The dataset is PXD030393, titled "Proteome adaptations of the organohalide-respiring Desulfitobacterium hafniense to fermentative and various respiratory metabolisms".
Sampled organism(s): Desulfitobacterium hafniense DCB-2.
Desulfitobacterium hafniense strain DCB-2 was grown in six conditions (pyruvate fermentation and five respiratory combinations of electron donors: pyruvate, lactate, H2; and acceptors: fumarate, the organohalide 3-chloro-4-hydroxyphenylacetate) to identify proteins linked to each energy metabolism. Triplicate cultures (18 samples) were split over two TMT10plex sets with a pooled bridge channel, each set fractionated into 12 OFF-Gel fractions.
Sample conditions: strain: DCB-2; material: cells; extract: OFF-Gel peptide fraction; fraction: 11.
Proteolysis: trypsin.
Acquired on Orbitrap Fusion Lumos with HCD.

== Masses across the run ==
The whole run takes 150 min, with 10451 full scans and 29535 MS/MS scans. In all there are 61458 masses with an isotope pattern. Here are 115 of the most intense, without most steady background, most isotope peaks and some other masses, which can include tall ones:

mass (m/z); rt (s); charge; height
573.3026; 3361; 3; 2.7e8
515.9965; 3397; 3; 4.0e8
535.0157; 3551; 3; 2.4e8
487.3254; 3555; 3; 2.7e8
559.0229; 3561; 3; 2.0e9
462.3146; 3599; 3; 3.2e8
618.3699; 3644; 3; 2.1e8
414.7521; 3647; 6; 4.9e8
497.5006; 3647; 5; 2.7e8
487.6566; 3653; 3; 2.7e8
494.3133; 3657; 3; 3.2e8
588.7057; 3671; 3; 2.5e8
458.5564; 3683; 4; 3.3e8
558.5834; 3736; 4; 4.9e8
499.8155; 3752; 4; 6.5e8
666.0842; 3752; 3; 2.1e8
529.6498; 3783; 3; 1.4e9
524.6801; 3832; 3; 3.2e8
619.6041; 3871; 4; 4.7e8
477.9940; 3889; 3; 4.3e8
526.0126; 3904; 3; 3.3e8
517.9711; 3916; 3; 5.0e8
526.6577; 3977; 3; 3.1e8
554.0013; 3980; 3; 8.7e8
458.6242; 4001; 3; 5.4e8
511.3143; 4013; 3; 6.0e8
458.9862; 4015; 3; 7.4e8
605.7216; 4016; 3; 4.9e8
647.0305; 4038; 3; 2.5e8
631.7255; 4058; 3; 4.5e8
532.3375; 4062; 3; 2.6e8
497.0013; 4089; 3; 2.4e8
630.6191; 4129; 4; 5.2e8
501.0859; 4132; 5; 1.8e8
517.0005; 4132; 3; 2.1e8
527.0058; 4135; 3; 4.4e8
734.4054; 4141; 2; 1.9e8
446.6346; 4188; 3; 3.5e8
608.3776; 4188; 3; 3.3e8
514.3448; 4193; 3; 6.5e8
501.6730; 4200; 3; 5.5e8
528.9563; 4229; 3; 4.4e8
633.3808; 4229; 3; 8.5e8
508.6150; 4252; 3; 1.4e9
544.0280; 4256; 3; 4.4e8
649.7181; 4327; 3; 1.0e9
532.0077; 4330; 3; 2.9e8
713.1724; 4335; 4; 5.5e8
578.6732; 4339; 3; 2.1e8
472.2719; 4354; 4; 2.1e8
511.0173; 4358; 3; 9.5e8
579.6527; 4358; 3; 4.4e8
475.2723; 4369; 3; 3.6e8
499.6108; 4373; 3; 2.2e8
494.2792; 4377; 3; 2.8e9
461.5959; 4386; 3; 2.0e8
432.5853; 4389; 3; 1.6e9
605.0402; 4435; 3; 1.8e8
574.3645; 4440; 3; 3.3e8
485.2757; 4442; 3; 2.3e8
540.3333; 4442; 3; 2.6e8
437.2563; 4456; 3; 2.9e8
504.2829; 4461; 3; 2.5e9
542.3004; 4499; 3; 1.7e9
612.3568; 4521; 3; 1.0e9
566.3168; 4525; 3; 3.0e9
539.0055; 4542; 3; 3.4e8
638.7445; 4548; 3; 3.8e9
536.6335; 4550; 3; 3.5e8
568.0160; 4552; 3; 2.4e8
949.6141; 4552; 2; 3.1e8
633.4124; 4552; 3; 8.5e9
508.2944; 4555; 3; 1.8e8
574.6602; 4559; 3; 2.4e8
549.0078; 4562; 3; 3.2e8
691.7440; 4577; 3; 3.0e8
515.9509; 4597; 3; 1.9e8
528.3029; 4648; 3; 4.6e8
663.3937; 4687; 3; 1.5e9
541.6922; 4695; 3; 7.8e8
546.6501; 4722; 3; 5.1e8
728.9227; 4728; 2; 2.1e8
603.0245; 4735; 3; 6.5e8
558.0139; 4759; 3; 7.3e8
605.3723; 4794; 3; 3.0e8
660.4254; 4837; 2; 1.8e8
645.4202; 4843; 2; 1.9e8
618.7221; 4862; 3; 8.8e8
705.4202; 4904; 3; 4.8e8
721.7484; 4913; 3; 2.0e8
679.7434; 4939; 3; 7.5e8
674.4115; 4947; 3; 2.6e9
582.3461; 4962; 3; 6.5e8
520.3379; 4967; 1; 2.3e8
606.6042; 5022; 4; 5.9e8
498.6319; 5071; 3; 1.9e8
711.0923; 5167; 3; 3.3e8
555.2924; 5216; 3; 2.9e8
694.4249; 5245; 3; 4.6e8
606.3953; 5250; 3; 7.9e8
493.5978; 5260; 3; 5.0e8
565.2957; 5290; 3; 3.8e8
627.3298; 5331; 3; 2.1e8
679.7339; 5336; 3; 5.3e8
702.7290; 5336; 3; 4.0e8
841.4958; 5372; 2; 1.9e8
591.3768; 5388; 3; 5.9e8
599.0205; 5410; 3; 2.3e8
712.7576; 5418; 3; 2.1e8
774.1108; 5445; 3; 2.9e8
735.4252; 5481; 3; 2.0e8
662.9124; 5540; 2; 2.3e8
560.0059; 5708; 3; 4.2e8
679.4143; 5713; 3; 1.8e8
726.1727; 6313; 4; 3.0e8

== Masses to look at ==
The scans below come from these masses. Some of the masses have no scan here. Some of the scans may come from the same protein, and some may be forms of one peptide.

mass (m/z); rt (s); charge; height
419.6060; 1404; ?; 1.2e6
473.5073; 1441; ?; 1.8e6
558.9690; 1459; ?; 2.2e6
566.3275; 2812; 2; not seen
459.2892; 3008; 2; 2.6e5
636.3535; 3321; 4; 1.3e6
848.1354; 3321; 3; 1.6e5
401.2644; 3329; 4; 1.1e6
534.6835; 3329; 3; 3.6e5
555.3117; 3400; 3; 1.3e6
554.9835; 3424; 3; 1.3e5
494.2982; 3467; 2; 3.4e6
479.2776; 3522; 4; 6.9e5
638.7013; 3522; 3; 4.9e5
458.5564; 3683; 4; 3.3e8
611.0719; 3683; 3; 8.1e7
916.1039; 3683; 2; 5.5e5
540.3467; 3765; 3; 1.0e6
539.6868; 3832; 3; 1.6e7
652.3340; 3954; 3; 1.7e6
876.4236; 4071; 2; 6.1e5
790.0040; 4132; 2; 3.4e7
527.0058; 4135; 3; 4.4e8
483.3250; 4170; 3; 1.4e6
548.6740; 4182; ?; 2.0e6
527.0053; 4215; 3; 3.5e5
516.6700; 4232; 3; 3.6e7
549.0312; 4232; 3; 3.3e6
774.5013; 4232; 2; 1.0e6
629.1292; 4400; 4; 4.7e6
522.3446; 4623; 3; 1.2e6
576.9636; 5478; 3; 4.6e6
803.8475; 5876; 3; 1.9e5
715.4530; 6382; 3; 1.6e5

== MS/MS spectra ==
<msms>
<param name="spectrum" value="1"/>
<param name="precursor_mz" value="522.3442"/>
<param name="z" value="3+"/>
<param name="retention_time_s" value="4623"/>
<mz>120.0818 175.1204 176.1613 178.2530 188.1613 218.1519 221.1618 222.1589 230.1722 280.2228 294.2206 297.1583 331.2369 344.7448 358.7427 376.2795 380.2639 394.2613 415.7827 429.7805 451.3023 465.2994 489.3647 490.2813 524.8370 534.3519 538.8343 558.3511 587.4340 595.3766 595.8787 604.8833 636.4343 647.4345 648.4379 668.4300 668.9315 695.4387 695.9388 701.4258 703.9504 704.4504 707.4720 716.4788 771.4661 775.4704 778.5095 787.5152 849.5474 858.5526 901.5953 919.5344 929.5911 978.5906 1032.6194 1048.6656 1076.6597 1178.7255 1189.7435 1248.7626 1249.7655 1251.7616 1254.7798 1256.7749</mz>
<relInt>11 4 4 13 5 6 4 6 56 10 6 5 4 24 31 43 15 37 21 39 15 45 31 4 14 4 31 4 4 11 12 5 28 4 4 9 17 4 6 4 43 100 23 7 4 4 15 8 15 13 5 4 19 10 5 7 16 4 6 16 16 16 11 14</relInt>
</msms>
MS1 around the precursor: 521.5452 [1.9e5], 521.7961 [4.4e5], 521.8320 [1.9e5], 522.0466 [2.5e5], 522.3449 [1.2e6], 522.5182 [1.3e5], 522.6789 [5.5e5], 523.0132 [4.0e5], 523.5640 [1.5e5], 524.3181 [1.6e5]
What each peak is: 376.2795 (y1 +K[TMT6plex]); 489.3647 (y2 +L); 636.4343 (y3 +F); 707.4720 (y4 +A); 778.5095 (y5 +A); 849.5474 (y6 +A); 978.5906 (y7 +E); 587.4340 (b1 +[TMT6plex]-K[TMT6plex]); 294.2206 (b1²⁺); 716.4788 (b2 +E); 358.7427 (b2²⁺); 787.5152 (b3 +A); 394.2613 (b3²⁺); 858.5526 (b4 +A); 429.7805 (b4²⁺); 929.5911 (b5 +A); 465.2994 (b5²⁺); 1076.6597 (b6 +F); 538.8343 (b6²⁺); 1189.7435 (b7 +L); 595.3766 (b7²⁺); 901.5953 (a5); 1048.6656 (a6); 120.0818 (immonium F); 230.1722 (intact tag); 595.8787 (b7²⁺ M+1)
Sequence: [TMT6plex]-K[TMT6plex]EAAAFLK[TMT6plex]
Estimated probability: 99%
Source protein: UvrABC system protein C (uvrC, Q24WC0)

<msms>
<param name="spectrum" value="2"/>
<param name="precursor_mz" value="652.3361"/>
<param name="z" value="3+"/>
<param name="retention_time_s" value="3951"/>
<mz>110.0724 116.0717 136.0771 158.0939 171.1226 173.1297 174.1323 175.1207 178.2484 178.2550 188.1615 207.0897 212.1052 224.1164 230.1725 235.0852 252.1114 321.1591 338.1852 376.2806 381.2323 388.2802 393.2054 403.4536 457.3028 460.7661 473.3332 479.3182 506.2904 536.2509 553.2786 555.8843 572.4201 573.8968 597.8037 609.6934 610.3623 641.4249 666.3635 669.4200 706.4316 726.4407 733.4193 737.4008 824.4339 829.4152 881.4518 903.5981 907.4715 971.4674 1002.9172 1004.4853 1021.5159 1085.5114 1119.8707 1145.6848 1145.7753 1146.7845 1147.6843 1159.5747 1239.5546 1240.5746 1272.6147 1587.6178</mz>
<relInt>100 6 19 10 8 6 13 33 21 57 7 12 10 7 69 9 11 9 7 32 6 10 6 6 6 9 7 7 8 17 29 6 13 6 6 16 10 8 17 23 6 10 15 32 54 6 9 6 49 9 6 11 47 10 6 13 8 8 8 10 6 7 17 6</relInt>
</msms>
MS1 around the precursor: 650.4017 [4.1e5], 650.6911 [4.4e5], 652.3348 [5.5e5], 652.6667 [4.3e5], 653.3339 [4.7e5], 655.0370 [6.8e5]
What each peak is: 175.1207 (y1 +R); 338.1852 (y2 +Y); 553.2786 (y4 +NT); 666.3635 (y5 +I); 737.4008 (y6 +A); 824.4339 (y7 +S); 971.4674 (y8 +M[Oxidation]); 1085.5114 (y9 +N); 393.2054 (b1 +[TMT6plex]-M[Dioxidation]); 506.2904 (b2 +I); 733.4193 (b4 +IN); 158.0939 (y1-NH3); 321.1591 (y2-NH3); 536.2509 (y4-NH3); 907.4715 (y8-CH4SO); 1021.5159 (y9-CH4SO); 1272.6147 (b9-NH3); 110.0724 (immonium H); 136.0771 (immonium Y); 230.1725 (intact tag)
Sequence: [TMT6plex]-M[Dioxidation]IINHNM[Oxidation]SAINTYR
Estimated probability: 90%
Source protein: Flagellin (Dhaf_4189, B8FTV4)

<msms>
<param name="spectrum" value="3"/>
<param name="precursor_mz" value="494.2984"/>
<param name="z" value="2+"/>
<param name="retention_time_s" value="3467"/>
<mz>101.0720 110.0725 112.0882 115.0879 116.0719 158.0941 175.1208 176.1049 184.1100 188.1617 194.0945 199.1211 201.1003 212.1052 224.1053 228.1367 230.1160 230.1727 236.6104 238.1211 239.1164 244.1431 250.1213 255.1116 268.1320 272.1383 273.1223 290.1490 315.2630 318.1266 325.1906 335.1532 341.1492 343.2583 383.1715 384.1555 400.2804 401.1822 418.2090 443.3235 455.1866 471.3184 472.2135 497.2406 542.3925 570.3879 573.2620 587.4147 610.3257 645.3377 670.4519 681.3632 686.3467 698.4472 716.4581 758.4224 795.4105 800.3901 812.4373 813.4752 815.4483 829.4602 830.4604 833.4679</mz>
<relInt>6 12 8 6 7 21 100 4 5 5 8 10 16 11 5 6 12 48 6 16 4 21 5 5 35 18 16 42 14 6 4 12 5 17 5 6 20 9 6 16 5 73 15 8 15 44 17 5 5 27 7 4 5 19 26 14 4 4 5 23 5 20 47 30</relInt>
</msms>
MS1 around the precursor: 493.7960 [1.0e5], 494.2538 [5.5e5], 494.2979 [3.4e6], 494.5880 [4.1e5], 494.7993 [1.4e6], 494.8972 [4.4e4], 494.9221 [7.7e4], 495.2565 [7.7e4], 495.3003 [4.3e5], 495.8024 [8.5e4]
What each peak is: 175.1208 (y1 +R); 290.1490 (y2 +N[Deamidated]); 418.2090 (y3 +Q); 645.3377 (y6 +GAV); 343.2583 (b1 +[TMT6plex]-L); 400.2804 (b2 +G); 471.3184 (b3 +A); 570.3879 (b4 +V); 698.4472 (b5 +Q); 813.4752 (b6 +N[Deamidated]); 158.0941 (y1-NH3); 272.1383 (y2-H2O); 273.1223 (y2-NH3); 401.1822 (y3-NH3); 315.2630 (a1); 443.3235 (a3); 542.3925 (a4); 670.4519 (a5); 228.1367 (int. VQ); 101.0720 (immonium Q); 112.0882 (immonium R-NH3); 230.1727 (intact tag)
Sequence: [TMT6plex]-LGAVQN[Deamidated]R
Estimated probability: 99%
Source protein: Flagellin (Dhaf_4189, B8FTV4)

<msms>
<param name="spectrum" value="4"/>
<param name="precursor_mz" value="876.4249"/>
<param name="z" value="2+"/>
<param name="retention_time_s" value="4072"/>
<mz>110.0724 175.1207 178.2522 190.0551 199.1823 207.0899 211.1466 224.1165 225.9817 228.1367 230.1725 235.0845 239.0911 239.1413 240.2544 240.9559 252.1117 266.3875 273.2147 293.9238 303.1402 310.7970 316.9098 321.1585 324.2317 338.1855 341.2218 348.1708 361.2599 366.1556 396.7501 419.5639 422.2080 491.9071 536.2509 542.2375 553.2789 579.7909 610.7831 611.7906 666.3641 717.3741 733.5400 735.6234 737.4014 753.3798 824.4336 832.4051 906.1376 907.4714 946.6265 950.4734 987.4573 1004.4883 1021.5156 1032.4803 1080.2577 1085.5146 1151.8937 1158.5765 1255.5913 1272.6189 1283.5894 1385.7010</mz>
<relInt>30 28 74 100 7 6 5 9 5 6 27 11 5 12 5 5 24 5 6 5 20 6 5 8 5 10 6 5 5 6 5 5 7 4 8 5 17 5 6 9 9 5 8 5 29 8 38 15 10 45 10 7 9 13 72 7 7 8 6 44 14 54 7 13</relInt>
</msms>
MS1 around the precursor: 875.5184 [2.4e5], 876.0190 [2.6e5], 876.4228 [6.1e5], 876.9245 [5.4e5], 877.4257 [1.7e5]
Compared with scan 2, the neutral mass is about 203.15 Da lighter. Recurring here: scan 2's y1, y2, y4, y5, y6, y7 and y9. Shifted by that mass: scan 2's b1 to 190.0551, b2 to 303.1402.
What each peak is: 175.1207 (y1 +R); 338.1855 (y2 +Y); 553.2789 (y4 +NT); 666.3641 (y5 +I); 737.4014 (y6 +A); 824.4336 (y7 +S); 1085.5146 (y9 +NM[Oxidation]); 611.7906 (y10²⁺ +H); 190.0551 (b1 +[Acetyl]-M[Oxidation]); 303.1402 (b2 +I); 321.1585 (y2-NH3); 422.2080 (y3-NH3); 536.2509 (y4-NH3); 907.4714 (y8-CH4SO); 1021.5156 (y9-CH4SO); 1158.5765 (y10-CH4SO); 579.7909 (y10-CH4SO²⁺); 1272.6189 (y11-CH4SO); 1385.7010 (y12-CH4SO); 239.1413 (b2-CH4SO); 717.3741 (b6-CH4SO); 341.2218 (int. IIN); 366.1556 (int. NHN); 110.0724 (immonium H)
Sequence: [Acetyl]-M[Oxidation]IINHNM[Oxidation]SAINTYR
Estimated probability: 99%
Source protein: Flagellin (Dhaf_4189, B8FTV4)

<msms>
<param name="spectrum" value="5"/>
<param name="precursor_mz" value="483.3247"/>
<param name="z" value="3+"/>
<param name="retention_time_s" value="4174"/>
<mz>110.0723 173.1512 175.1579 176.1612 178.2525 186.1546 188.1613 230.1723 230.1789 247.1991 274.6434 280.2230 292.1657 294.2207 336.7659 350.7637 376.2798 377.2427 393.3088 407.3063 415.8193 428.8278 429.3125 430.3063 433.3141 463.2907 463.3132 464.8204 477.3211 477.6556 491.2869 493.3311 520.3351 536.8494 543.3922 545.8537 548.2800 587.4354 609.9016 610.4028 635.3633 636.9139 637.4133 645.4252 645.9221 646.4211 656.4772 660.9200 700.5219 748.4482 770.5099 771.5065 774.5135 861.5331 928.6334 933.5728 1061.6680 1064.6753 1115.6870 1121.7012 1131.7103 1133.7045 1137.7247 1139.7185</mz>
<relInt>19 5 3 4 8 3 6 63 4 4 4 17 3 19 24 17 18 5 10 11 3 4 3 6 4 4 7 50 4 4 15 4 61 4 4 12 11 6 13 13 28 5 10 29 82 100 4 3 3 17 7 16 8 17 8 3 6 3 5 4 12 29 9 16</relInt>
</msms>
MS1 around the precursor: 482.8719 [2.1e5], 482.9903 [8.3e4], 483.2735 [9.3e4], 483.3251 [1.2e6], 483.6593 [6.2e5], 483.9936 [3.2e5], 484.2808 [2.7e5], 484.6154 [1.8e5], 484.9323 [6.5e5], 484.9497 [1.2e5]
What each peak is: 376.2798 (y1 +K[TMT6plex]); 463.3132 (y2 +S); 520.3351 (y3 +G); 635.3633 (y4 +D); 748.4482 (y5 +L); 861.5331 (y6 +L); 587.4354 (b1 +[TMT6plex]-K[TMT6plex]); 294.2207 (b1²⁺); 700.5219 (b2 +L); 350.7637 (b2²⁺); 407.3063 (b3²⁺ +L); 928.6334 (b4 +D); 464.8204 (b4²⁺); 493.3311 (b5²⁺ +G); 536.8494 (b6²⁺ +S); 477.3211 (precursor-H2O³⁺); 230.1723 (intact tag); 477.6556 (precursor-H2O³⁺ M+1)
Sequence: [TMT6plex]-K[TMT6plex]LLDGSK[TMT6plex]
Estimated probability: 99%
Source protein: Flagellin (Dhaf_4189, B8FTV4)

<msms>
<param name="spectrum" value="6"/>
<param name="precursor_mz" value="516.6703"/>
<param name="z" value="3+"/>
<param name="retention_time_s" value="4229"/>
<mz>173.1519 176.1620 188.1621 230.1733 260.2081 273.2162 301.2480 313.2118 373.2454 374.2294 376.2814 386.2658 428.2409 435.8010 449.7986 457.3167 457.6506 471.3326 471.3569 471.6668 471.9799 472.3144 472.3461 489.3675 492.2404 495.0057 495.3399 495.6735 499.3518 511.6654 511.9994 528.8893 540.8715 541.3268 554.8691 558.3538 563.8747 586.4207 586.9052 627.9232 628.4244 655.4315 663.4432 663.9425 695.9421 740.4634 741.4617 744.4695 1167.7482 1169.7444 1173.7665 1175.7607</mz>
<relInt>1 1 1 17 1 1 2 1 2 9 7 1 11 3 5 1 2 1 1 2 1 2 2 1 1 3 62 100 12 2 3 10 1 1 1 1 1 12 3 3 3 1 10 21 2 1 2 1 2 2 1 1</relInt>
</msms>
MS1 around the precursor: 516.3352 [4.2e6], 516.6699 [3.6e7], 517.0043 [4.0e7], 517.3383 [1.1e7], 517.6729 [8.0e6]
What each peak is: 376.2814 (y1 +K[TMT6plex]); 489.3675 (y2 +I); 586.4207 (y3 +P); 472.3461 (y4²⁺ +K[TMT6plex]); 528.8893 (y5²⁺ +L); 492.2404 (b2 +[TMT6plex]-M[Oxidation]D); 471.3569 (y2-H2O); 428.2409 (b2-CH4SO); 541.3268 (b3-CH4SO); 495.3399 (precursor-CH4SO³⁺); 230.1733 (intact tag); 495.6735 (precursor-CH4SO³⁺ M+1)
Sequence: [TMT6plex]-M[Oxidation]DLK[TMT6plex]PIK[TMT6plex]
Estimated probability: 90%
Source protein: GntR domain protein (Dhaf_3405, B8FPJ1)

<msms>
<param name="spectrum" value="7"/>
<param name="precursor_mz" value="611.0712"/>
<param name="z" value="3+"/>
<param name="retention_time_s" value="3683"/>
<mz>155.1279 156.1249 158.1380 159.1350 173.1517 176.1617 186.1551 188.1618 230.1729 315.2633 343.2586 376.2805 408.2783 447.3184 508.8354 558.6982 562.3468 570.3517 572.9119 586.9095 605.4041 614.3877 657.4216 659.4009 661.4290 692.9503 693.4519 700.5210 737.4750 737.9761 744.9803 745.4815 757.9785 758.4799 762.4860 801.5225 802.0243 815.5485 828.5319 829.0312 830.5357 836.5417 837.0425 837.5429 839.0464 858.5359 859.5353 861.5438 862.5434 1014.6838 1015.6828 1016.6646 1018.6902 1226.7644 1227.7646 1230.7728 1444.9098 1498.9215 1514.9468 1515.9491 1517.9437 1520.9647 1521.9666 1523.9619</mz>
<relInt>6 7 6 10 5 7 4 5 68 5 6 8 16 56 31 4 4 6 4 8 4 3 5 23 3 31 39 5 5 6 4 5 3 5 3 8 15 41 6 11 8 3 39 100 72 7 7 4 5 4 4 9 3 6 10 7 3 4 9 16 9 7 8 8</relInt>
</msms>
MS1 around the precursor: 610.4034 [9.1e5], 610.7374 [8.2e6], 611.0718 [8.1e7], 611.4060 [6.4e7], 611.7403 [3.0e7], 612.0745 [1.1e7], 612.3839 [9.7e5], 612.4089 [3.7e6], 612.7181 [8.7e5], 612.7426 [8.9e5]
What each peak is: 376.2805 (y1 +K[TMT6plex]); 447.3184 (y2 +A); 562.3468 (y3 +D); 659.4009 (y4 +P); 1016.6646 (y5 +K[TMT6plex]); 508.8354 (y5²⁺); 744.9803 (y7²⁺ +K[TMT6plex]D); 343.2586 (b1 +[TMT6plex]-L); 700.5210 (b2 +K[TMT6plex]); 815.5485 (b3 +D); 408.2783 (b3²⁺); 586.9095 (b4²⁺ +K[TMT6plex]); 692.9503 (b6²⁺ +PD); 315.2633 (a1); 570.3517 (int. DK[TMT6plex]P); 230.1729 (intact tag); 693.4519 (b6²⁺ M+1); 745.4815 (y7²⁺ M+1)
Sequence: [TMT6plex]-LK[TMT6plex]DK[TMT6plex]PDAK[TMT6plex]
Estimated probability: 99%
Source protein: Formate--tetrahydrofolate ligase 1 (fhs1, Q251P8)

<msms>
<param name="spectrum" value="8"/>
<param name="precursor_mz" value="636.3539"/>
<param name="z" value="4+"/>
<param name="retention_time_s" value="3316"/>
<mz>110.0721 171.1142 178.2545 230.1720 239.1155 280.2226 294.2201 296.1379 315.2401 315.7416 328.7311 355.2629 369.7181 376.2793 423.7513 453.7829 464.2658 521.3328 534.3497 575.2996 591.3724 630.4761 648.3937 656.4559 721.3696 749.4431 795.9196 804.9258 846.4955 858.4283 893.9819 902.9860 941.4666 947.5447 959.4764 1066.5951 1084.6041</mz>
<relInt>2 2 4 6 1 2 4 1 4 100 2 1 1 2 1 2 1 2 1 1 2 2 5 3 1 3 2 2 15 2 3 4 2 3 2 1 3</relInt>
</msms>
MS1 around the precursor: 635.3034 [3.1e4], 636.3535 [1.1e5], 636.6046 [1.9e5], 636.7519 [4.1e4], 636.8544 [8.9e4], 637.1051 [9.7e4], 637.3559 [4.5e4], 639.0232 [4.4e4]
What each peak is: 376.2793 (y1 +K[TMT6plex]); 534.3497 (y3 +GT); 591.3724 (y4 +G); 648.3937 (y5 +G); 749.4431 (y6 +T); 846.4955 (y7 +P); 423.7513 (y7²⁺); 947.5447 (y8 +T); 1084.6041 (y9 +H); 804.9258 (y14²⁺); 902.9860 (y16²⁺ +PV); 294.2201 (b1²⁺ +[TMT6plex]-K[TMT6plex]); 369.7181 (b2²⁺ +C[Trioxidation]); 1066.5951 (y9-H2O); 795.9196 (y14-H2O²⁺); 893.9819 (y16-H2O²⁺); 296.1379 (int. TGH); 110.0721 (immonium H); 230.1720 (intact tag)
Sequence: [TMT6plex]-K[TMT6plex]C[Trioxidation]PVTGHTQHTPTGGGTK[TMT6plex]
Estimated probability: 90%
Source protein: Catalase-peroxidase (katG, Q24YU1)

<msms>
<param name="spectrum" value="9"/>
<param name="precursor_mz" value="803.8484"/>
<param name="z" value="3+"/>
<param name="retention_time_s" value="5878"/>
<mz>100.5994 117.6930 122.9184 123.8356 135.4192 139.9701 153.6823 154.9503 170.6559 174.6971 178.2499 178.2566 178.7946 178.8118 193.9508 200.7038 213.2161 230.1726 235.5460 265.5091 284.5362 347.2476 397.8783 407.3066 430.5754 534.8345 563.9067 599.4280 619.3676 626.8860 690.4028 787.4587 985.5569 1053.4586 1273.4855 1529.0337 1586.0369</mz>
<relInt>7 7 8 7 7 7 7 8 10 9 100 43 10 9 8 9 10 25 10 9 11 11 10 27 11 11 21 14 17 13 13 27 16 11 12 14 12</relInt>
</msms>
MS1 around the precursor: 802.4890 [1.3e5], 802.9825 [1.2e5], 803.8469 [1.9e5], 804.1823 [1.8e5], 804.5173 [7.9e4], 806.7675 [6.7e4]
What each peak is: 619.3676 (y4); 690.4028 (y5 +A); 787.4587 (y6 +P); 985.5569 (y8 +PT); 407.3066 (b3²⁺ +[TMT6plex]-K[TMT6plex]LI); 563.9067 (b6²⁺ +LVT); 599.4280 (b7²⁺ +A); 230.1726 (intact tag)
Sequence: [TMT6plex]-K[TMT6plex]LILVTAINPTPAGEGK[TMT6plex]
Estimated probability: 90%
Source protein: Formate--tetrahydrofolate ligase 1 (fhs1, Q251P8) (or a close relative)

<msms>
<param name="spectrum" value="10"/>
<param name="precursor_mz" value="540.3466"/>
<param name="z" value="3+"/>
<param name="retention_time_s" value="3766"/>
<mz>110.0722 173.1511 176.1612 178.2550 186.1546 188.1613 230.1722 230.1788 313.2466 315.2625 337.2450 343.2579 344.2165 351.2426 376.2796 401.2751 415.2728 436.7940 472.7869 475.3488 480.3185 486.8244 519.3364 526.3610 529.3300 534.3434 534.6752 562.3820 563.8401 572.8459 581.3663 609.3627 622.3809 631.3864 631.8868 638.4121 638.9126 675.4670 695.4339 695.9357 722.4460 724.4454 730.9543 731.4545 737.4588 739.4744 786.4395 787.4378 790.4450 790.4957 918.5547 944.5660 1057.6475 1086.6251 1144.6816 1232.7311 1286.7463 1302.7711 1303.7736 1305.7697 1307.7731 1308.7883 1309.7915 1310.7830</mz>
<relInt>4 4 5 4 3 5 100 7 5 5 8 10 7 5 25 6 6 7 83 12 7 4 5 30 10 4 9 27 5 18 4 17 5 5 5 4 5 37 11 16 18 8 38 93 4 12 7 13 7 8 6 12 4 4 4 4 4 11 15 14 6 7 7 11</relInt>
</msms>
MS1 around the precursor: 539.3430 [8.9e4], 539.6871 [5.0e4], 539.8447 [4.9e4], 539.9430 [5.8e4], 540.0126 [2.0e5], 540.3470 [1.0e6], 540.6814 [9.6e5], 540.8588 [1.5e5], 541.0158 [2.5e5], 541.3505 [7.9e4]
What each peak is: 376.2796 (y1 +K[TMT6plex]); 475.3488 (y2 +V); 562.3820 (y3 +S); 675.4670 (y4 +I); 790.4957 (y5 +D); 918.5547 (y6 +Q); 638.4121 (y7²⁺ +K[TMT6plex]); 344.2165 (b1 +[TMT6plex]-N); 351.2426 (b2²⁺ +K[TMT6plex]); 415.2728 (b3²⁺ +Q); 944.5660 (b4 +D); 472.7869 (b4²⁺); 1057.6475 (b5 +I); 529.3300 (b5²⁺); 1144.6816 (b6 +S); 572.8459 (b6²⁺); 622.3809 (b7²⁺ +V); 563.8401 (b6-H2O²⁺); 534.3434 (precursor-H2O³⁺); 534.6752 (precursor-NH3³⁺); 230.1722 (intact tag); 638.9126 (y7²⁺ M+1)
Sequence: [TMT6plex]-NK[TMT6plex]QDISVK[TMT6plex]
Estimated probability: 99%
Source protein: DNA primase (dnaG, B8FTY2)

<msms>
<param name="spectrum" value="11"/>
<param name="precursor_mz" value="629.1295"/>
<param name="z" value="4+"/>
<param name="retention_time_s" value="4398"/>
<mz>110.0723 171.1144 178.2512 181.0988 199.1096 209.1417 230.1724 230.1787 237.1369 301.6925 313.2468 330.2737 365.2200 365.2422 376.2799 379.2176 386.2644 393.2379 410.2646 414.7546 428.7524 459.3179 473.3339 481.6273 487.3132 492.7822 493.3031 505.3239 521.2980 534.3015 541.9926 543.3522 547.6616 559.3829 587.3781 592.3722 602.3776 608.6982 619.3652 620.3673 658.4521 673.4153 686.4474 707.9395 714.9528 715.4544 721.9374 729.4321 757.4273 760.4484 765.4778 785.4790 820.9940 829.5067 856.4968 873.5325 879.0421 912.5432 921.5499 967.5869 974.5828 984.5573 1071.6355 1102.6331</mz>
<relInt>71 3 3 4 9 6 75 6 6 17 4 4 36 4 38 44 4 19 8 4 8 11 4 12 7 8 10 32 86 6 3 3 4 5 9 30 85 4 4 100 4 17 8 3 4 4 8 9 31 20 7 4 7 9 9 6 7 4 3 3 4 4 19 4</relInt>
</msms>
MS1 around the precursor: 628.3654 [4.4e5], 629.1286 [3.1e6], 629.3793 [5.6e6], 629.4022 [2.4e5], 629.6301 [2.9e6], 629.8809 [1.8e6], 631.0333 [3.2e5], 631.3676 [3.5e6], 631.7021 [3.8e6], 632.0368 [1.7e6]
What each peak is: 376.2799 (y1 +K[TMT6plex]); 505.3239 (y2 +E); 602.3776 (y3 +P); 301.6925 (y3²⁺); 673.4153 (y4 +A); 760.4484 (y5 +S); 873.5325 (y6 +L); 974.5828 (y7 +T); 1071.6355 (y8 +P); 714.9528 (y9²⁺ +K[TMT6plex]); 765.4778 (y10²⁺ +T); 829.5067 (y11²⁺ +Q); 879.0421 (y12²⁺ +V); 393.2379 (b1 +[TMT6plex]-Y); 521.2980 (b2 +Q); 620.3673 (b3 +V); 757.4273 (b4 +H); 379.2176 (b4²⁺); 856.4968 (b5 +V); 428.7524 (b5²⁺); 984.5573 (b6 +Q); 492.7822 (b6²⁺); 721.9374 (b8²⁺ +TK[TMT6plex]); 481.6273 (b8³⁺); 820.9940 (b10²⁺ +PT); 547.6616 (b10³⁺); 487.3132 (y2-H2O); 534.3015 (b7-H2O²⁺); 912.5432 (b12-NH3²⁺); 365.2422 (a1); 493.3031 (a2); 592.3722 (a3); 729.4321 (a4); 171.1144 (int. PT-CO); 181.0988 (int. PT-H2O); 199.1096 (int. PT); 209.1417 (int. VH-CO); 237.1369 (int. VH); 459.3179 (int. TK[TMT6plex]); 587.3781 (int. QTK[TMT6plex]); 686.4474 (int. VQTK[TMT6plex]); 110.0723 (immonium H); 230.1724 (intact tag); 715.4544 (y9²⁺ M+1)
Sequence: [TMT6plex]-YQVHVQTK[TMT6plex]PTLSAPEK[TMT6plex]
Estimated probability: 99%
Source protein: DNA primase (dnaG, B8FTY2)

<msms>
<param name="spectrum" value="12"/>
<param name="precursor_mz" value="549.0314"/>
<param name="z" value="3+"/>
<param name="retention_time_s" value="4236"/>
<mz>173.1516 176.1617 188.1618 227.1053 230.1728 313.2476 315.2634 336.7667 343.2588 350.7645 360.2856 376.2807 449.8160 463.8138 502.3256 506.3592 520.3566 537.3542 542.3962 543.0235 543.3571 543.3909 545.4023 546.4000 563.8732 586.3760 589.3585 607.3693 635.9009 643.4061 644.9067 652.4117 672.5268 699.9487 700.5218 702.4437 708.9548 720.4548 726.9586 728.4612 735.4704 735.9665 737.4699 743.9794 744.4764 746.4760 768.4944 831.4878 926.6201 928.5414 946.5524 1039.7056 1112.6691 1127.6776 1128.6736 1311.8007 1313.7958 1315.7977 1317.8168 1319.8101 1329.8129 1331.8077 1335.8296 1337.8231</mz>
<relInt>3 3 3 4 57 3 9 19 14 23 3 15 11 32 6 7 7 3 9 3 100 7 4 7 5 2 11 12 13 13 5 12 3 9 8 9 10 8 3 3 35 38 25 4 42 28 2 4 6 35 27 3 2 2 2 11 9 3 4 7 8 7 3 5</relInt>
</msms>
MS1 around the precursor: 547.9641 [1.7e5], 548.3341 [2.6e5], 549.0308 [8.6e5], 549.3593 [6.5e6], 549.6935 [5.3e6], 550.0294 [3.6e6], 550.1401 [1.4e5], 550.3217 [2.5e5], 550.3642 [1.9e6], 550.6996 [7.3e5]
What each peak is: nothing assigned
Sequence: no confident match

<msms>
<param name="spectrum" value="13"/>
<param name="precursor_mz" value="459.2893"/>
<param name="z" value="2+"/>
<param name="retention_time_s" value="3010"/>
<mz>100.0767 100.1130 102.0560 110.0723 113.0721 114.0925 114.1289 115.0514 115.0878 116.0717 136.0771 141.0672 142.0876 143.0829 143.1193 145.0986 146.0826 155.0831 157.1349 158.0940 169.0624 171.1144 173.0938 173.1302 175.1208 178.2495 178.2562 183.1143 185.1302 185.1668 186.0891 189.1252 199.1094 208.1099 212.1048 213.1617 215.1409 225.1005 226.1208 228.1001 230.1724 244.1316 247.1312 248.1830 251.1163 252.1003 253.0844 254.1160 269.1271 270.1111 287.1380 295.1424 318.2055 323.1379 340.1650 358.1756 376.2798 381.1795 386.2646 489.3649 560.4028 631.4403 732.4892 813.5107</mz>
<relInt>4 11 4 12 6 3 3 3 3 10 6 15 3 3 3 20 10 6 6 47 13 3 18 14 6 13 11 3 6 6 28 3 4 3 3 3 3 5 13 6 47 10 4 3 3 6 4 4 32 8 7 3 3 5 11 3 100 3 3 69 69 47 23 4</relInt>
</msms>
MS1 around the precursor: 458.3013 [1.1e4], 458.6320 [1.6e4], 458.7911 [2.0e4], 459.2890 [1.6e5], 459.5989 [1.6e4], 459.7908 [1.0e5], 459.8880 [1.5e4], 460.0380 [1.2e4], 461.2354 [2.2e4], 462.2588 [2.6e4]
What each peak is: 376.2798 (y1 +K[TMT6plex]); 489.3649 (y2 +I); 560.4028 (y3 +A); 631.4403 (y4 +A); 732.4892 (y5 +T); 186.0891 (b2 +NA); 287.1380 (b3 +T); 358.1756 (b4 +A); 169.0624 (b2-NH3); 269.1271 (b3-H2O); 270.1111 (b3-NH3); 340.1650 (b4-H2O); 158.0940 (a2); 115.0878 (int. AA-CO); 143.0829 (int. AA); 145.0986 (int. AT-CO); 155.0831 (int. AT-H2O); 157.1349 (int. AI-CO); 173.0938 (int. AT); 185.1302 (int. AI); 226.1208 (int. ATA-H2O); 244.1316 (int. ATA); 230.1724 (intact tag)
Sequence: NATAAIK[TMT6plex]
Estimated probability: 98%
Source protein: Flagellin (Dhaf_4189, B8FTV4)

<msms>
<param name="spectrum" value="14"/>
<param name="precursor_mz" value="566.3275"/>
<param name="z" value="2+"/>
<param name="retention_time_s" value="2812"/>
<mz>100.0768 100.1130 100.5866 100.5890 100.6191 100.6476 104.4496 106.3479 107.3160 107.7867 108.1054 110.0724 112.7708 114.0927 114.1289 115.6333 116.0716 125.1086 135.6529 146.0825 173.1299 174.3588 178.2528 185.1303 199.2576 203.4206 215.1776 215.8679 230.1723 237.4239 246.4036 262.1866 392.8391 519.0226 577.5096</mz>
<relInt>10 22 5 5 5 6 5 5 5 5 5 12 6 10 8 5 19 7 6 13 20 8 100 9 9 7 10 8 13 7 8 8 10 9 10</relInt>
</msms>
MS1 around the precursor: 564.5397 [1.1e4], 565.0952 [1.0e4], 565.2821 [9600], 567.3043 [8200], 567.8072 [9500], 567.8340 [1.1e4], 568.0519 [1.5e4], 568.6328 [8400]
What each peak is: nothing assigned
Sequence: no confident match

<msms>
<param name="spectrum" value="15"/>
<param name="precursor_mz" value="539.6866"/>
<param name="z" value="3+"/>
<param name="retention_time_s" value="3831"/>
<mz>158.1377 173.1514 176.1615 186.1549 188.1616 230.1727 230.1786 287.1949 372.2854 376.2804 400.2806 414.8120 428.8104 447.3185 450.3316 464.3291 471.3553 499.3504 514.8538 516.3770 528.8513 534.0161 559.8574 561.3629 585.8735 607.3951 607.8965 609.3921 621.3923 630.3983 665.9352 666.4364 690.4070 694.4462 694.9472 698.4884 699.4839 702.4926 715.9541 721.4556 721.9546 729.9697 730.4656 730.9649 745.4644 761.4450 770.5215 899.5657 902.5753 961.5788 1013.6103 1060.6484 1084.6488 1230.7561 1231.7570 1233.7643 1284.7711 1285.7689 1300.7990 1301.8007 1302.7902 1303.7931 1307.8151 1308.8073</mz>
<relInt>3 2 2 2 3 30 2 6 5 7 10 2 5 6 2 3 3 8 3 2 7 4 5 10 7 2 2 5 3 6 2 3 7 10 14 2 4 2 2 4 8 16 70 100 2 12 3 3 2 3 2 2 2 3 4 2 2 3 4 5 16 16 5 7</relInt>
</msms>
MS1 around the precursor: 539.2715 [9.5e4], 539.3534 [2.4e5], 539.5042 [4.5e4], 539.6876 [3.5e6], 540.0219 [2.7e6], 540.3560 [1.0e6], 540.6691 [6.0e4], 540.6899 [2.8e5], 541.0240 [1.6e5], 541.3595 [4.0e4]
What each peak is: 376.2804 (y1 +K[TMT6plex]); 447.3185 (y2 +A); 561.3629 (y3 +N); 690.4070 (y4 +E); 761.4450 (y5 +A); 559.8574 (y6²⁺ +K[TMT6plex]); 609.3921 (y7²⁺ +V); 665.9352 (y8²⁺ +L); 287.1949 (b1 +[TMT6plex]-G); 400.2806 (b2 +L); 499.3504 (b3 +V); 428.8104 (b4²⁺ +K[TMT6plex]); 464.3291 (b5²⁺ +A); 528.8513 (b6²⁺ +E); 585.8735 (b7²⁺ +N); 621.3923 (b8²⁺ +A); 372.2854 (a2); 471.3553 (a3); 534.0161 (precursor-NH3³⁺); 230.1727 (intact tag); 666.4364 (y8²⁺ M+1)
Sequence: [TMT6plex]-GLVK[TMT6plex]AENAK[TMT6plex]
Estimated probability: 99%
Source protein: Flagellin (Dhaf_4189, B8FTV4)

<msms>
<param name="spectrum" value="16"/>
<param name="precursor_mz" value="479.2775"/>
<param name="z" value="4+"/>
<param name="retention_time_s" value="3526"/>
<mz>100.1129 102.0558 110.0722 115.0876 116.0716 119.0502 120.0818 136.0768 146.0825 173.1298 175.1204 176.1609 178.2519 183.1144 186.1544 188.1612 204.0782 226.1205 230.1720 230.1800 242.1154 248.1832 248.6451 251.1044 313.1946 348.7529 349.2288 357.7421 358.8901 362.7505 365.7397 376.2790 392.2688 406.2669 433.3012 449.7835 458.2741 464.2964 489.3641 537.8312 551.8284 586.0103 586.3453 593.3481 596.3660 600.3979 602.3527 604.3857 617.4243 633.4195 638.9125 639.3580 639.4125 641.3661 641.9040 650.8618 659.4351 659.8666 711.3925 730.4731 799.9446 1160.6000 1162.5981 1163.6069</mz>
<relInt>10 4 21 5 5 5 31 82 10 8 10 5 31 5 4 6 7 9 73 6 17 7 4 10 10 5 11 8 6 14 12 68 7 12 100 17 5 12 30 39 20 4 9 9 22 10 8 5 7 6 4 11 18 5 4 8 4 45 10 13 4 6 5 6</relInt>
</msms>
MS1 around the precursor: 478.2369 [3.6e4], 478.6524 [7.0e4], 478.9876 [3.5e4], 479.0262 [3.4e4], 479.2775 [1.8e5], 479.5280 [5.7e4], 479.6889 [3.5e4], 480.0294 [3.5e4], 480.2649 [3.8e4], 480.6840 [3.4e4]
What each peak is: 376.2790 (y1 +K[TMT6plex]); 433.3012 (y2 +G); 596.3660 (y3 +Y); 711.3925 (y4 +D); 362.7505 (b2²⁺ +[TMT6plex]-K[TMT6plex]H); 406.2669 (b3²⁺ +S); 449.7835 (b4²⁺ +S); 551.8284 (b6²⁺ +GF); 602.3527 (b7²⁺ +T); 659.8666 (b8²⁺ +D); 593.3481 (b7-H2O²⁺); 650.8618 (b8-H2O²⁺); 110.0722 (immonium H); 120.0818 (immonium F); 136.0768 (immonium Y); 230.1720 (intact tag)
Sequence: [TMT6plex]-K[TMT6plex]HSSGFTDYGK[TMT6plex]
Estimated probability: 99%
Source protein: VWA containing CoxE family protein (Dhaf_2760, B8FWH3)

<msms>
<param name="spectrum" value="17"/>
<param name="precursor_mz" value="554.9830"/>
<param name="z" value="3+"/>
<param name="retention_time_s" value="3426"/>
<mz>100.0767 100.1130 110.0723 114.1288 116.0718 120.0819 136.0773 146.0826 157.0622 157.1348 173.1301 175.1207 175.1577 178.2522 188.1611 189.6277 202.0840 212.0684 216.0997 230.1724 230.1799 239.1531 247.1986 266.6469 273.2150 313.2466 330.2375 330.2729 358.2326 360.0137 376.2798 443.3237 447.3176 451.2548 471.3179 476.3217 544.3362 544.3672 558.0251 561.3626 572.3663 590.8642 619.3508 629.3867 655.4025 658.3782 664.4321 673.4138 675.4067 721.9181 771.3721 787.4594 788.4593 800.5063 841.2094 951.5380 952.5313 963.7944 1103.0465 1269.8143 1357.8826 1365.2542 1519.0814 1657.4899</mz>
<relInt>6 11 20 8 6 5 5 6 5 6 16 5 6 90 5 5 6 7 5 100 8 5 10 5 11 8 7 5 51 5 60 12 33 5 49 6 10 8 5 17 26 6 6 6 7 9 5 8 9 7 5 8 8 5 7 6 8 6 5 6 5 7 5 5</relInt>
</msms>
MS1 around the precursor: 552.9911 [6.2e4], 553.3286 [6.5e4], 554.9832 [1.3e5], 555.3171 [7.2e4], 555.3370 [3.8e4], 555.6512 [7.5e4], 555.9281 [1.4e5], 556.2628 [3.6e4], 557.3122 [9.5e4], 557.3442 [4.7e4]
What each peak is: 376.2798 (y1 +K[TMT6plex]); 447.3176 (y2 +A); 561.3626 (y3 +N); 675.4067 (y4 +N); 358.2326 (b1 +[TMT6plex]-Q); 471.3179 (b2 +L); 572.3663 (b3 +T); 673.4138 (b4 +T); 787.4594 (b5 +N); 544.3362 (y3-NH3); 658.3782 (y4-NH3); 655.4025 (b4-H2O); 330.2375 (a1); 443.3237 (a2); 544.3672 (a3); 230.1724 (intact tag)
Sequence: [TMT6plex]-QLTTNNSNNAK[TMT6plex]
Estimated probability: 99%
Source protein: Flagellin (Dhaf_4189, B8FTV4)

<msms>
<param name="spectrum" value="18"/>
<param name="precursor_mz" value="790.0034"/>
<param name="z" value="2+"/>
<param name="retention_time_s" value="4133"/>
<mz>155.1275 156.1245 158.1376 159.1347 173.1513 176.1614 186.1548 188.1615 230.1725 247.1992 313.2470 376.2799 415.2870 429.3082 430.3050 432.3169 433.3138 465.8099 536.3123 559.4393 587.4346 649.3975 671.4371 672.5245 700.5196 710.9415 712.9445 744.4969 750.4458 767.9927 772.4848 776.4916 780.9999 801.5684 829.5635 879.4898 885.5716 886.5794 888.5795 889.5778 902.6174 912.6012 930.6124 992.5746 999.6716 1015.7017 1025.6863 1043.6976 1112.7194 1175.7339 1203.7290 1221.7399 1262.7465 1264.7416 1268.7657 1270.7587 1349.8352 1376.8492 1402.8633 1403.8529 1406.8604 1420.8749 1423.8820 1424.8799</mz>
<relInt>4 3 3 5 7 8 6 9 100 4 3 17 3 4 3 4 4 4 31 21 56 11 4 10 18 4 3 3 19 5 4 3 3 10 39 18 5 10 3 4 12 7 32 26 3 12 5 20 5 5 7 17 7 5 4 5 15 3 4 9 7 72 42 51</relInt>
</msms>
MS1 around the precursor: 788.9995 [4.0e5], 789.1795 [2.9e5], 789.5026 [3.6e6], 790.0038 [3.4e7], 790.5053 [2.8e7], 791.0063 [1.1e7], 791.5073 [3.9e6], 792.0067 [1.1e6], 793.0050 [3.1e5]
What each peak is: 376.2799 (y1 +K[TMT6plex]); 536.3123 (y2 +C[Carbamidomethyl]); 649.3975 (y3 +I); 750.4458 (y4 +T); 879.4898 (y5 +E); 992.5746 (y6 +I); 587.4346 (b1 +[TMT6plex]-K[TMT6plex]); 700.5196 (b2 +I); 829.5635 (b3 +E); 930.6124 (b4 +T); 465.8099 (b4²⁺); 1043.6976 (b5 +I); 1203.7290 (b6 +C[Carbamidomethyl]); 912.6012 (b4-H2O); 1025.6863 (b5-H2O); 559.4393 (a1); 672.5245 (a2); 801.5684 (a3); 902.6174 (a4); 1015.7017 (a5); 1175.7339 (a6); 780.9999 (precursor-H2O²⁺); 230.1725 (intact tag)
Sequence: [TMT6plex]-K[TMT6plex]IETIC[Carbamidomethyl]K[TMT6plex]
Estimated probability: 99%
Source protein: Formate--tetrahydrofolate ligase 1 (fhs1, Q251P8)

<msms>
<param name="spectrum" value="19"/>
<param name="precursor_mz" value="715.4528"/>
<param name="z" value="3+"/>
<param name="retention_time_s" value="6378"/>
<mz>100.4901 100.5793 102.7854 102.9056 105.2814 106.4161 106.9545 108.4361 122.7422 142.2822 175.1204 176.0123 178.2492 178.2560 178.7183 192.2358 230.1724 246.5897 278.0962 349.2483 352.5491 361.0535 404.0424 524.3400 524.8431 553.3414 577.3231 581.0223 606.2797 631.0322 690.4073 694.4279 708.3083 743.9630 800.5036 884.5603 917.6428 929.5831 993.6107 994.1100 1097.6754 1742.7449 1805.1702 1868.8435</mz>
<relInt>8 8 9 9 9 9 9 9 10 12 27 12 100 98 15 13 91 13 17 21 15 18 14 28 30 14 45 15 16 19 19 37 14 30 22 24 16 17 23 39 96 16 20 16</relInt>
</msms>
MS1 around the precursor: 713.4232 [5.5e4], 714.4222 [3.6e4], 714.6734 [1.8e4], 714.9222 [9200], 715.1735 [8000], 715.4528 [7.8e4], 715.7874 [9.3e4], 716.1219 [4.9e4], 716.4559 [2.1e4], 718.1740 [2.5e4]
What each peak is: 175.1204 (y1 +R); 929.5831 (y9); 1097.6754 (y11 +PA); 884.5603 (y15²⁺); 577.3231 (b3 +[TMT6plex]-FAE); 690.4073 (b4 +L); 524.3400 (b5²⁺ +K[TMT6plex]); 694.4279 (b9²⁺); 743.9630 (b10²⁺ +V); 800.5036 (b11²⁺ +I); 349.2483 (a1); 553.3414 (int. PAATVI); 230.1724 (intact tag); 524.8431 (b5²⁺ M+1)
Sequence: [TMT6plex]-FAELK[TMT6plex]PAATVIVATVR
Estimated probability: 99%
Source protein: Formate--tetrahydrofolate ligase 1 (fhs1, Q251P8)

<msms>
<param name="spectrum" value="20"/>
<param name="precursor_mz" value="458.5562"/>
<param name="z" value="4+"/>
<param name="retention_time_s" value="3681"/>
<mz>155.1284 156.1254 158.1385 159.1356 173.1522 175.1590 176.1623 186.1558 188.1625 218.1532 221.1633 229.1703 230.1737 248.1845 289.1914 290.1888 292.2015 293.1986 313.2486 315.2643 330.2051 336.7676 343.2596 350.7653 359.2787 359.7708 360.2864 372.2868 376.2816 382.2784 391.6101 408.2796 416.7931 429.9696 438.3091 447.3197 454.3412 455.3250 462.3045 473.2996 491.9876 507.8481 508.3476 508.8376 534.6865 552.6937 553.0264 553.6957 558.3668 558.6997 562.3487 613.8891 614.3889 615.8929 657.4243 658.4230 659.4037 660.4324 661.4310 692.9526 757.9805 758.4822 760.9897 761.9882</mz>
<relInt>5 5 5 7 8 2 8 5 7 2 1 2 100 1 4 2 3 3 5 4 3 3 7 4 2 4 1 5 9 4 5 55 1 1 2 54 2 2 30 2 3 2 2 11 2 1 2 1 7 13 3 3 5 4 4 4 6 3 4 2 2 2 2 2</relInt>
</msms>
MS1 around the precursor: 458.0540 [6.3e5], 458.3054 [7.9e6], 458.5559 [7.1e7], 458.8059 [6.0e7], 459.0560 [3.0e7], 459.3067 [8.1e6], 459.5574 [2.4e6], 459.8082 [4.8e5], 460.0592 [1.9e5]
The same neutral mass as scan 7, at another charge and at about the same time. Recurring here: that scan's b1, b3²⁺, b6²⁺, y1, y2, y3, y4 and y5²⁺.
What each peak is: 376.2816 (y1 +K[TMT6plex]); 447.3197 (y2 +A); 562.3487 (y3 +D); 659.4037 (y4 +P); 330.2051 (y4²⁺); 508.8376 (y5²⁺ +K[TMT6plex]); 343.2596 (b1 +[TMT6plex]-L); 350.7653 (b2²⁺ +K[TMT6plex]); 408.2796 (b3²⁺ +D); 391.6101 (b4³⁺ +K[TMT6plex]); 692.9526 (b6²⁺ +PD); 462.3045 (b6³⁺); 315.2643 (a1); 455.3250 (int. K[TMT6plex]P); 473.2996 (int. K[TMT6plex]D); 230.1737 (intact tag)
Sequence: [TMT6plex]-LK[TMT6plex]DK[TMT6plex]PDAK[TMT6plex]
Estimated probability: 99%
Source protein: Formate--tetrahydrofolate ligase 1 (fhs1, Q251P8)

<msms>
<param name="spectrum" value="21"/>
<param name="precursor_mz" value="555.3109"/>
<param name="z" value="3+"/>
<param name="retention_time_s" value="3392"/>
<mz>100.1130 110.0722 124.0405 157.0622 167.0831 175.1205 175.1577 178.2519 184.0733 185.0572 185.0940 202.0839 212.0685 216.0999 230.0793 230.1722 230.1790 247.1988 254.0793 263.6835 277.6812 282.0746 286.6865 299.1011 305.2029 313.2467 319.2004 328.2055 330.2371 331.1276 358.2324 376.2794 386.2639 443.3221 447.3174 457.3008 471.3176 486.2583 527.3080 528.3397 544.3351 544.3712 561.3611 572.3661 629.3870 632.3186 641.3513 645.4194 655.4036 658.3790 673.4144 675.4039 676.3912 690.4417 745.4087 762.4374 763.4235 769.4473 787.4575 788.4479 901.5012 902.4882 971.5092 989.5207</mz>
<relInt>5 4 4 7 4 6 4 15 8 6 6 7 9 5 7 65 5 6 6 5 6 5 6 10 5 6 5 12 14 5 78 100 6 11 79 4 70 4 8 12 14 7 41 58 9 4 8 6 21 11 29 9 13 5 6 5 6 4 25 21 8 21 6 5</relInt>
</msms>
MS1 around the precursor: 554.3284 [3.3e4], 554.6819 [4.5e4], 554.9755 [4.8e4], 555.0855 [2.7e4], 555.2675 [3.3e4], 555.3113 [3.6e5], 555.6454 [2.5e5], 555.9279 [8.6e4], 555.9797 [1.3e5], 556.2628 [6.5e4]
Against scan 17, the neutral mass is about 0.98 Da heavier. Recurring here: scan 17's b2, b3, b4, b5, y1, y2, y3 and y4.
What each peak is: 376.2794 (y1 +K[TMT6plex]); 447.3174 (y2 +A); 561.3611 (y3 +N); 675.4039 (y4 +N); 762.4374 (y5 +S); 358.2324 (b1 +[TMT6plex]-Q); 471.3176 (b2 +L); 572.3661 (b3 +T); 673.4144 (b4 +T); 787.4575 (b5 +N); 902.4882 (b6 +N[Deamidated]); 989.5207 (b7 +S); 544.3351 (y3-NH3); 658.3790 (y4-NH3); 745.4087 (y5-NH3); 655.4036 (b4-H2O); 769.4473 (b5-H2O); 971.5092 (b7-H2O); 330.2371 (a1); 443.3221 (a2); 544.3712 (a3); 645.4194 (a4); 184.0733 (int. SN-H2O); 202.0839 (int. SN); 216.0999 (int. TN); 230.0793 (int. NN[Deamidated]); 331.1276 (int. TNN[Deamidated]); 230.1722 (intact tag)
Sequence: [TMT6plex]-QLTTNN[Deamidated]SNNAK[TMT6plex]
Estimated probability: 75%
Runners-up: [TMT6plex]-QLTTNNSN[Deamidated]NAK[TMT6plex] - 20%; [TMT6plex]-QLTTN[Deamidated]NSNNAK[TMT6plex] - 5%
Localization is not certain.
Source protein: Flagellin (Dhaf_4189, B8FTV4)

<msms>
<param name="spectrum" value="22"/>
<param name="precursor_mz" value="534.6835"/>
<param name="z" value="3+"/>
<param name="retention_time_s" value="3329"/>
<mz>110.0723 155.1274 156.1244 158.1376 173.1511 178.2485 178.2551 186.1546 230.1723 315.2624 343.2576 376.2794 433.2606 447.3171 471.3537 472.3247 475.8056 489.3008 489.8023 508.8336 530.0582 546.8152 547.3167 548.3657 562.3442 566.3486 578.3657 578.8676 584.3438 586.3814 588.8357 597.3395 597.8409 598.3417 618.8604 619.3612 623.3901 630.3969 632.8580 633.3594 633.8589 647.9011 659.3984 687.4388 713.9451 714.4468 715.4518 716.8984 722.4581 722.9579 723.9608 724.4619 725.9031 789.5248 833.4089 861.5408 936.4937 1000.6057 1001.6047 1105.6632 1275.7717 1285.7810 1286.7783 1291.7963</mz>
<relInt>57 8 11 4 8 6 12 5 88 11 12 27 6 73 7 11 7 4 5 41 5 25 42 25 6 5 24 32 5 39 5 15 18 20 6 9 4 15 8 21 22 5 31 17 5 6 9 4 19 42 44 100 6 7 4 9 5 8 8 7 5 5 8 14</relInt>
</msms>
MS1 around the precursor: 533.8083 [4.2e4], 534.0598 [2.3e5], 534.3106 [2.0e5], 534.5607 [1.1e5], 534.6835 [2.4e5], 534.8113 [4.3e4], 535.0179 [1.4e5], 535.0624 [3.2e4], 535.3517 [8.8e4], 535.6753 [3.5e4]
Against scan 7, this peptide measures about 229.16 Da lighter. The peaks in common include that scan's y1, y2, y3, y4 and y5²⁺. Moved by the same mass, divided by the ion's charge: that scan's b2 to 471.3537, b3 to 586.3814, b4²⁺ to 472.3247, b6²⁺ to 578.3657.
What each peak is: 376.2794 (y1 +K[TMT6plex]); 447.3171 (y2 +A); 562.3442 (y3 +D); 659.3984 (y4 +P); 508.8336 (y5²⁺ +K[TMT6plex]); 566.3486 (y6²⁺ +D); 471.3537 (b2 +LK[TMT6plex]); 586.3814 (b3 +D); 472.3247 (b4²⁺ +K[TMT6plex]); 578.3657 (b6²⁺ +PD); 230.1723 (intact tag); 578.8676 (b6²⁺ M+1)
Sequence: LK[TMT6plex]DK[TMT6plex]PDAK[TMT6plex]
Estimated probability: 99%
Source protein: Formate--tetrahydrofolate ligase 1 (fhs1, Q251P8)

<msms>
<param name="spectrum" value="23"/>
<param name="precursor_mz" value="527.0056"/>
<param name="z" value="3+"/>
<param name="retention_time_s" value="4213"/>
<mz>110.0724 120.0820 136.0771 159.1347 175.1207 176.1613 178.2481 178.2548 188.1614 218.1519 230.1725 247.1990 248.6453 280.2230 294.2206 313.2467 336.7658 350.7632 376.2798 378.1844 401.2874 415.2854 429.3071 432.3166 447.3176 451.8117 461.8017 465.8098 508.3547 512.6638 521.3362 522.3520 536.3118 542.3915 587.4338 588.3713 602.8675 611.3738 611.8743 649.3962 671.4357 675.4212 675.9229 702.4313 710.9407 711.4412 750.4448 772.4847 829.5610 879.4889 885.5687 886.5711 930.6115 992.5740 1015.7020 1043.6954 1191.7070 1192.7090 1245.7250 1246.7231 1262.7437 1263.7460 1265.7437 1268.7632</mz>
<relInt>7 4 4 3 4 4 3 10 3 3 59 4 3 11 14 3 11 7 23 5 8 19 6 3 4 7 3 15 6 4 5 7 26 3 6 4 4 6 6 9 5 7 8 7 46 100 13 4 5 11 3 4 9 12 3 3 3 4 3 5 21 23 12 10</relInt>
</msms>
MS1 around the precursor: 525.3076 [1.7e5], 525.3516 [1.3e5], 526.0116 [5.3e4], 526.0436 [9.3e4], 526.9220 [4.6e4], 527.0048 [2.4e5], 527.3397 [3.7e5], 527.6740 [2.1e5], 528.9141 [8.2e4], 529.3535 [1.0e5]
Same neutral mass as scan 18, in a different charge state. The peaks in common include that scan's b4²⁺, b5, y1, y2, y3, y4, y5 and y6.
What each peak is: 376.2798 (y1 +K[TMT6plex]); 536.3118 (y2 +C[Carbamidomethyl]); 649.3962 (y3 +I); 750.4448 (y4 +T); 879.4889 (y5 +E); 992.5740 (y6 +I); 587.4338 (b1 +[TMT6plex]-K[TMT6plex]); 294.2206 (b1²⁺); 350.7632 (b2²⁺ +I); 829.5610 (b3 +E); 415.2854 (b3²⁺); 930.6115 (b4 +T); 465.8098 (b4²⁺); 1043.6954 (b5 +I); 522.3520 (b5²⁺); 1015.7020 (a5); 230.1725 (intact tag)
Sequence: [TMT6plex]-K[TMT6plex]IETIC[Carbamidomethyl]K[TMT6plex]
Estimated probability: 99%
Source protein: Formate--tetrahydrofolate ligase 1 (fhs1, Q251P8)

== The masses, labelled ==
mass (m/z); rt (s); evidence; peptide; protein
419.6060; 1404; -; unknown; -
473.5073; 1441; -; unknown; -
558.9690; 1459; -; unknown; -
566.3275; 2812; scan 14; unknown; -
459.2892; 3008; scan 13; NATAAIK[TMT6plex]; Flagellin (B8FTV4)
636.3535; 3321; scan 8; [TMT6plex]-K[TMT6plex]C[Trioxidation]PVTGHTQHTPTGGGTK[TMT6plex]; katG
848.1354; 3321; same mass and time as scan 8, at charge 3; [TMT6plex]-K[TMT6plex]C[Trioxidation]PVTGHTQHTPTGGGTK[TMT6plex]; katG
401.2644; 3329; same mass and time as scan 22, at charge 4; LK[TMT6plex]DK[TMT6plex]PDAK[TMT6plex]; fhs1
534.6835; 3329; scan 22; LK[TMT6plex]DK[TMT6plex]PDAK[TMT6plex]; fhs1
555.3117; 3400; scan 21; [TMT6plex]-QLTTNN[Deamidated]SNNAK[TMT6plex] (site uncertain); Flagellin (B8FTV4)
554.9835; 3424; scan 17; [TMT6plex]-QLTTNNSNNAK[TMT6plex]; Flagellin (B8FTV4)
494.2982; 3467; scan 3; [TMT6plex]-LGAVQN[Deamidated]R; Flagellin (B8FTV4)
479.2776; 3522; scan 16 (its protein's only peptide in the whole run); [TMT6plex]-K[TMT6plex]HSSGFTDYGK[TMT6plex]; VWA containing CoxE family protein (B8FWH3) (rests on one peptide)
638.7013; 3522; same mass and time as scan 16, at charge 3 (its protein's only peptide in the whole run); [TMT6plex]-K[TMT6plex]HSSGFTDYGK[TMT6plex]; VWA containing CoxE family protein (B8FWH3) (rests on one peptide)
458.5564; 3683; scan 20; [TMT6plex]-LK[TMT6plex]DK[TMT6plex]PDAK[TMT6plex]; fhs1
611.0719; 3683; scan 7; [TMT6plex]-LK[TMT6plex]DK[TMT6plex]PDAK[TMT6plex]; fhs1
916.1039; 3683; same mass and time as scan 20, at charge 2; [TMT6plex]-LK[TMT6plex]DK[TMT6plex]PDAK[TMT6plex]; fhs1
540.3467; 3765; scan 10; [TMT6plex]-NK[TMT6plex]QDISVK[TMT6plex]; dnaG
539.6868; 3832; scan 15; [TMT6plex]-GLVK[TMT6plex]AENAK[TMT6plex]; Flagellin (B8FTV4)
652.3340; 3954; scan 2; [TMT6plex]-M[Dioxidation]IINHNM[Oxidation]SAINTYR; Flagellin (B8FTV4)
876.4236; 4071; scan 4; [Acetyl]-M[Oxidation]IINHNM[Oxidation]SAINTYR; Flagellin (B8FTV4)
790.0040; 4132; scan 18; [TMT6plex]-K[TMT6plex]IETIC[Carbamidomethyl]K[TMT6plex]; fhs1
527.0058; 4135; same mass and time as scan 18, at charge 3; [TMT6plex]-K[TMT6plex]IETIC[Carbamidomethyl]K[TMT6plex]; fhs1
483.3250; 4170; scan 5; [TMT6plex]-K[TMT6plex]LLDGSK[TMT6plex]; Flagellin (B8FTV4)
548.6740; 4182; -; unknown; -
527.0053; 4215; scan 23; [TMT6plex]-K[TMT6plex]IETIC[Carbamidomethyl]K[TMT6plex]; fhs1
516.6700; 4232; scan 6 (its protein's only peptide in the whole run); [TMT6plex]-M[Oxidation]DLK[TMT6plex]PIK[TMT6plex]; GntR domain protein (B8FPJ1) (rests on one peptide)
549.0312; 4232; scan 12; unknown; -
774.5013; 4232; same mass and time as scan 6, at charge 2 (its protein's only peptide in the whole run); [TMT6plex]-M[Oxidation]DLK[TMT6plex]PIK[TMT6plex]; GntR domain protein (B8FPJ1) (rests on one peptide)
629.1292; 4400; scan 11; [TMT6plex]-YQVHVQTK[TMT6plex]PTLSAPEK[TMT6plex]; dnaG
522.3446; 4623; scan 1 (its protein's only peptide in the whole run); [TMT6plex]-K[TMT6plex]EAAAFLK[TMT6plex]; uvrC (rests on one peptide)
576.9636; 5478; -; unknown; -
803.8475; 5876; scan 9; [TMT6plex]-K[TMT6plex]LILVTAINPTPAGEGK[TMT6plex]; fhs1 (or a close relative)
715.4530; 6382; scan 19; [TMT6plex]-FAELK[TMT6plex]PAATVIVATVR; fhs1

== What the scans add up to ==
- Scans 2, 3, 4, 5, 13, 15, 17 and 21: 6 peptides of Flagellin (Dhaf_4189, B8FTV4). These scans cover residues 1-25, 134-140, 142-150, 294-300 and 316-322 of its 385 residues.
- Scans 7, 9, 18, 19, 20, 22 and 23: 4 peptides of Formate--tetrahydrofolate ligase 1 (fhs1, Q251P8). These scans cover residues 48-71, 317-332 and 447-453 of its 556 residues. 1 of the peptides could also come from a close relative.
- Scans 10 and 11: 2 peptides of DNA primase (dnaG, B8FTY2). These scans cover residues 376-391 and 452-459 of its 614 residues.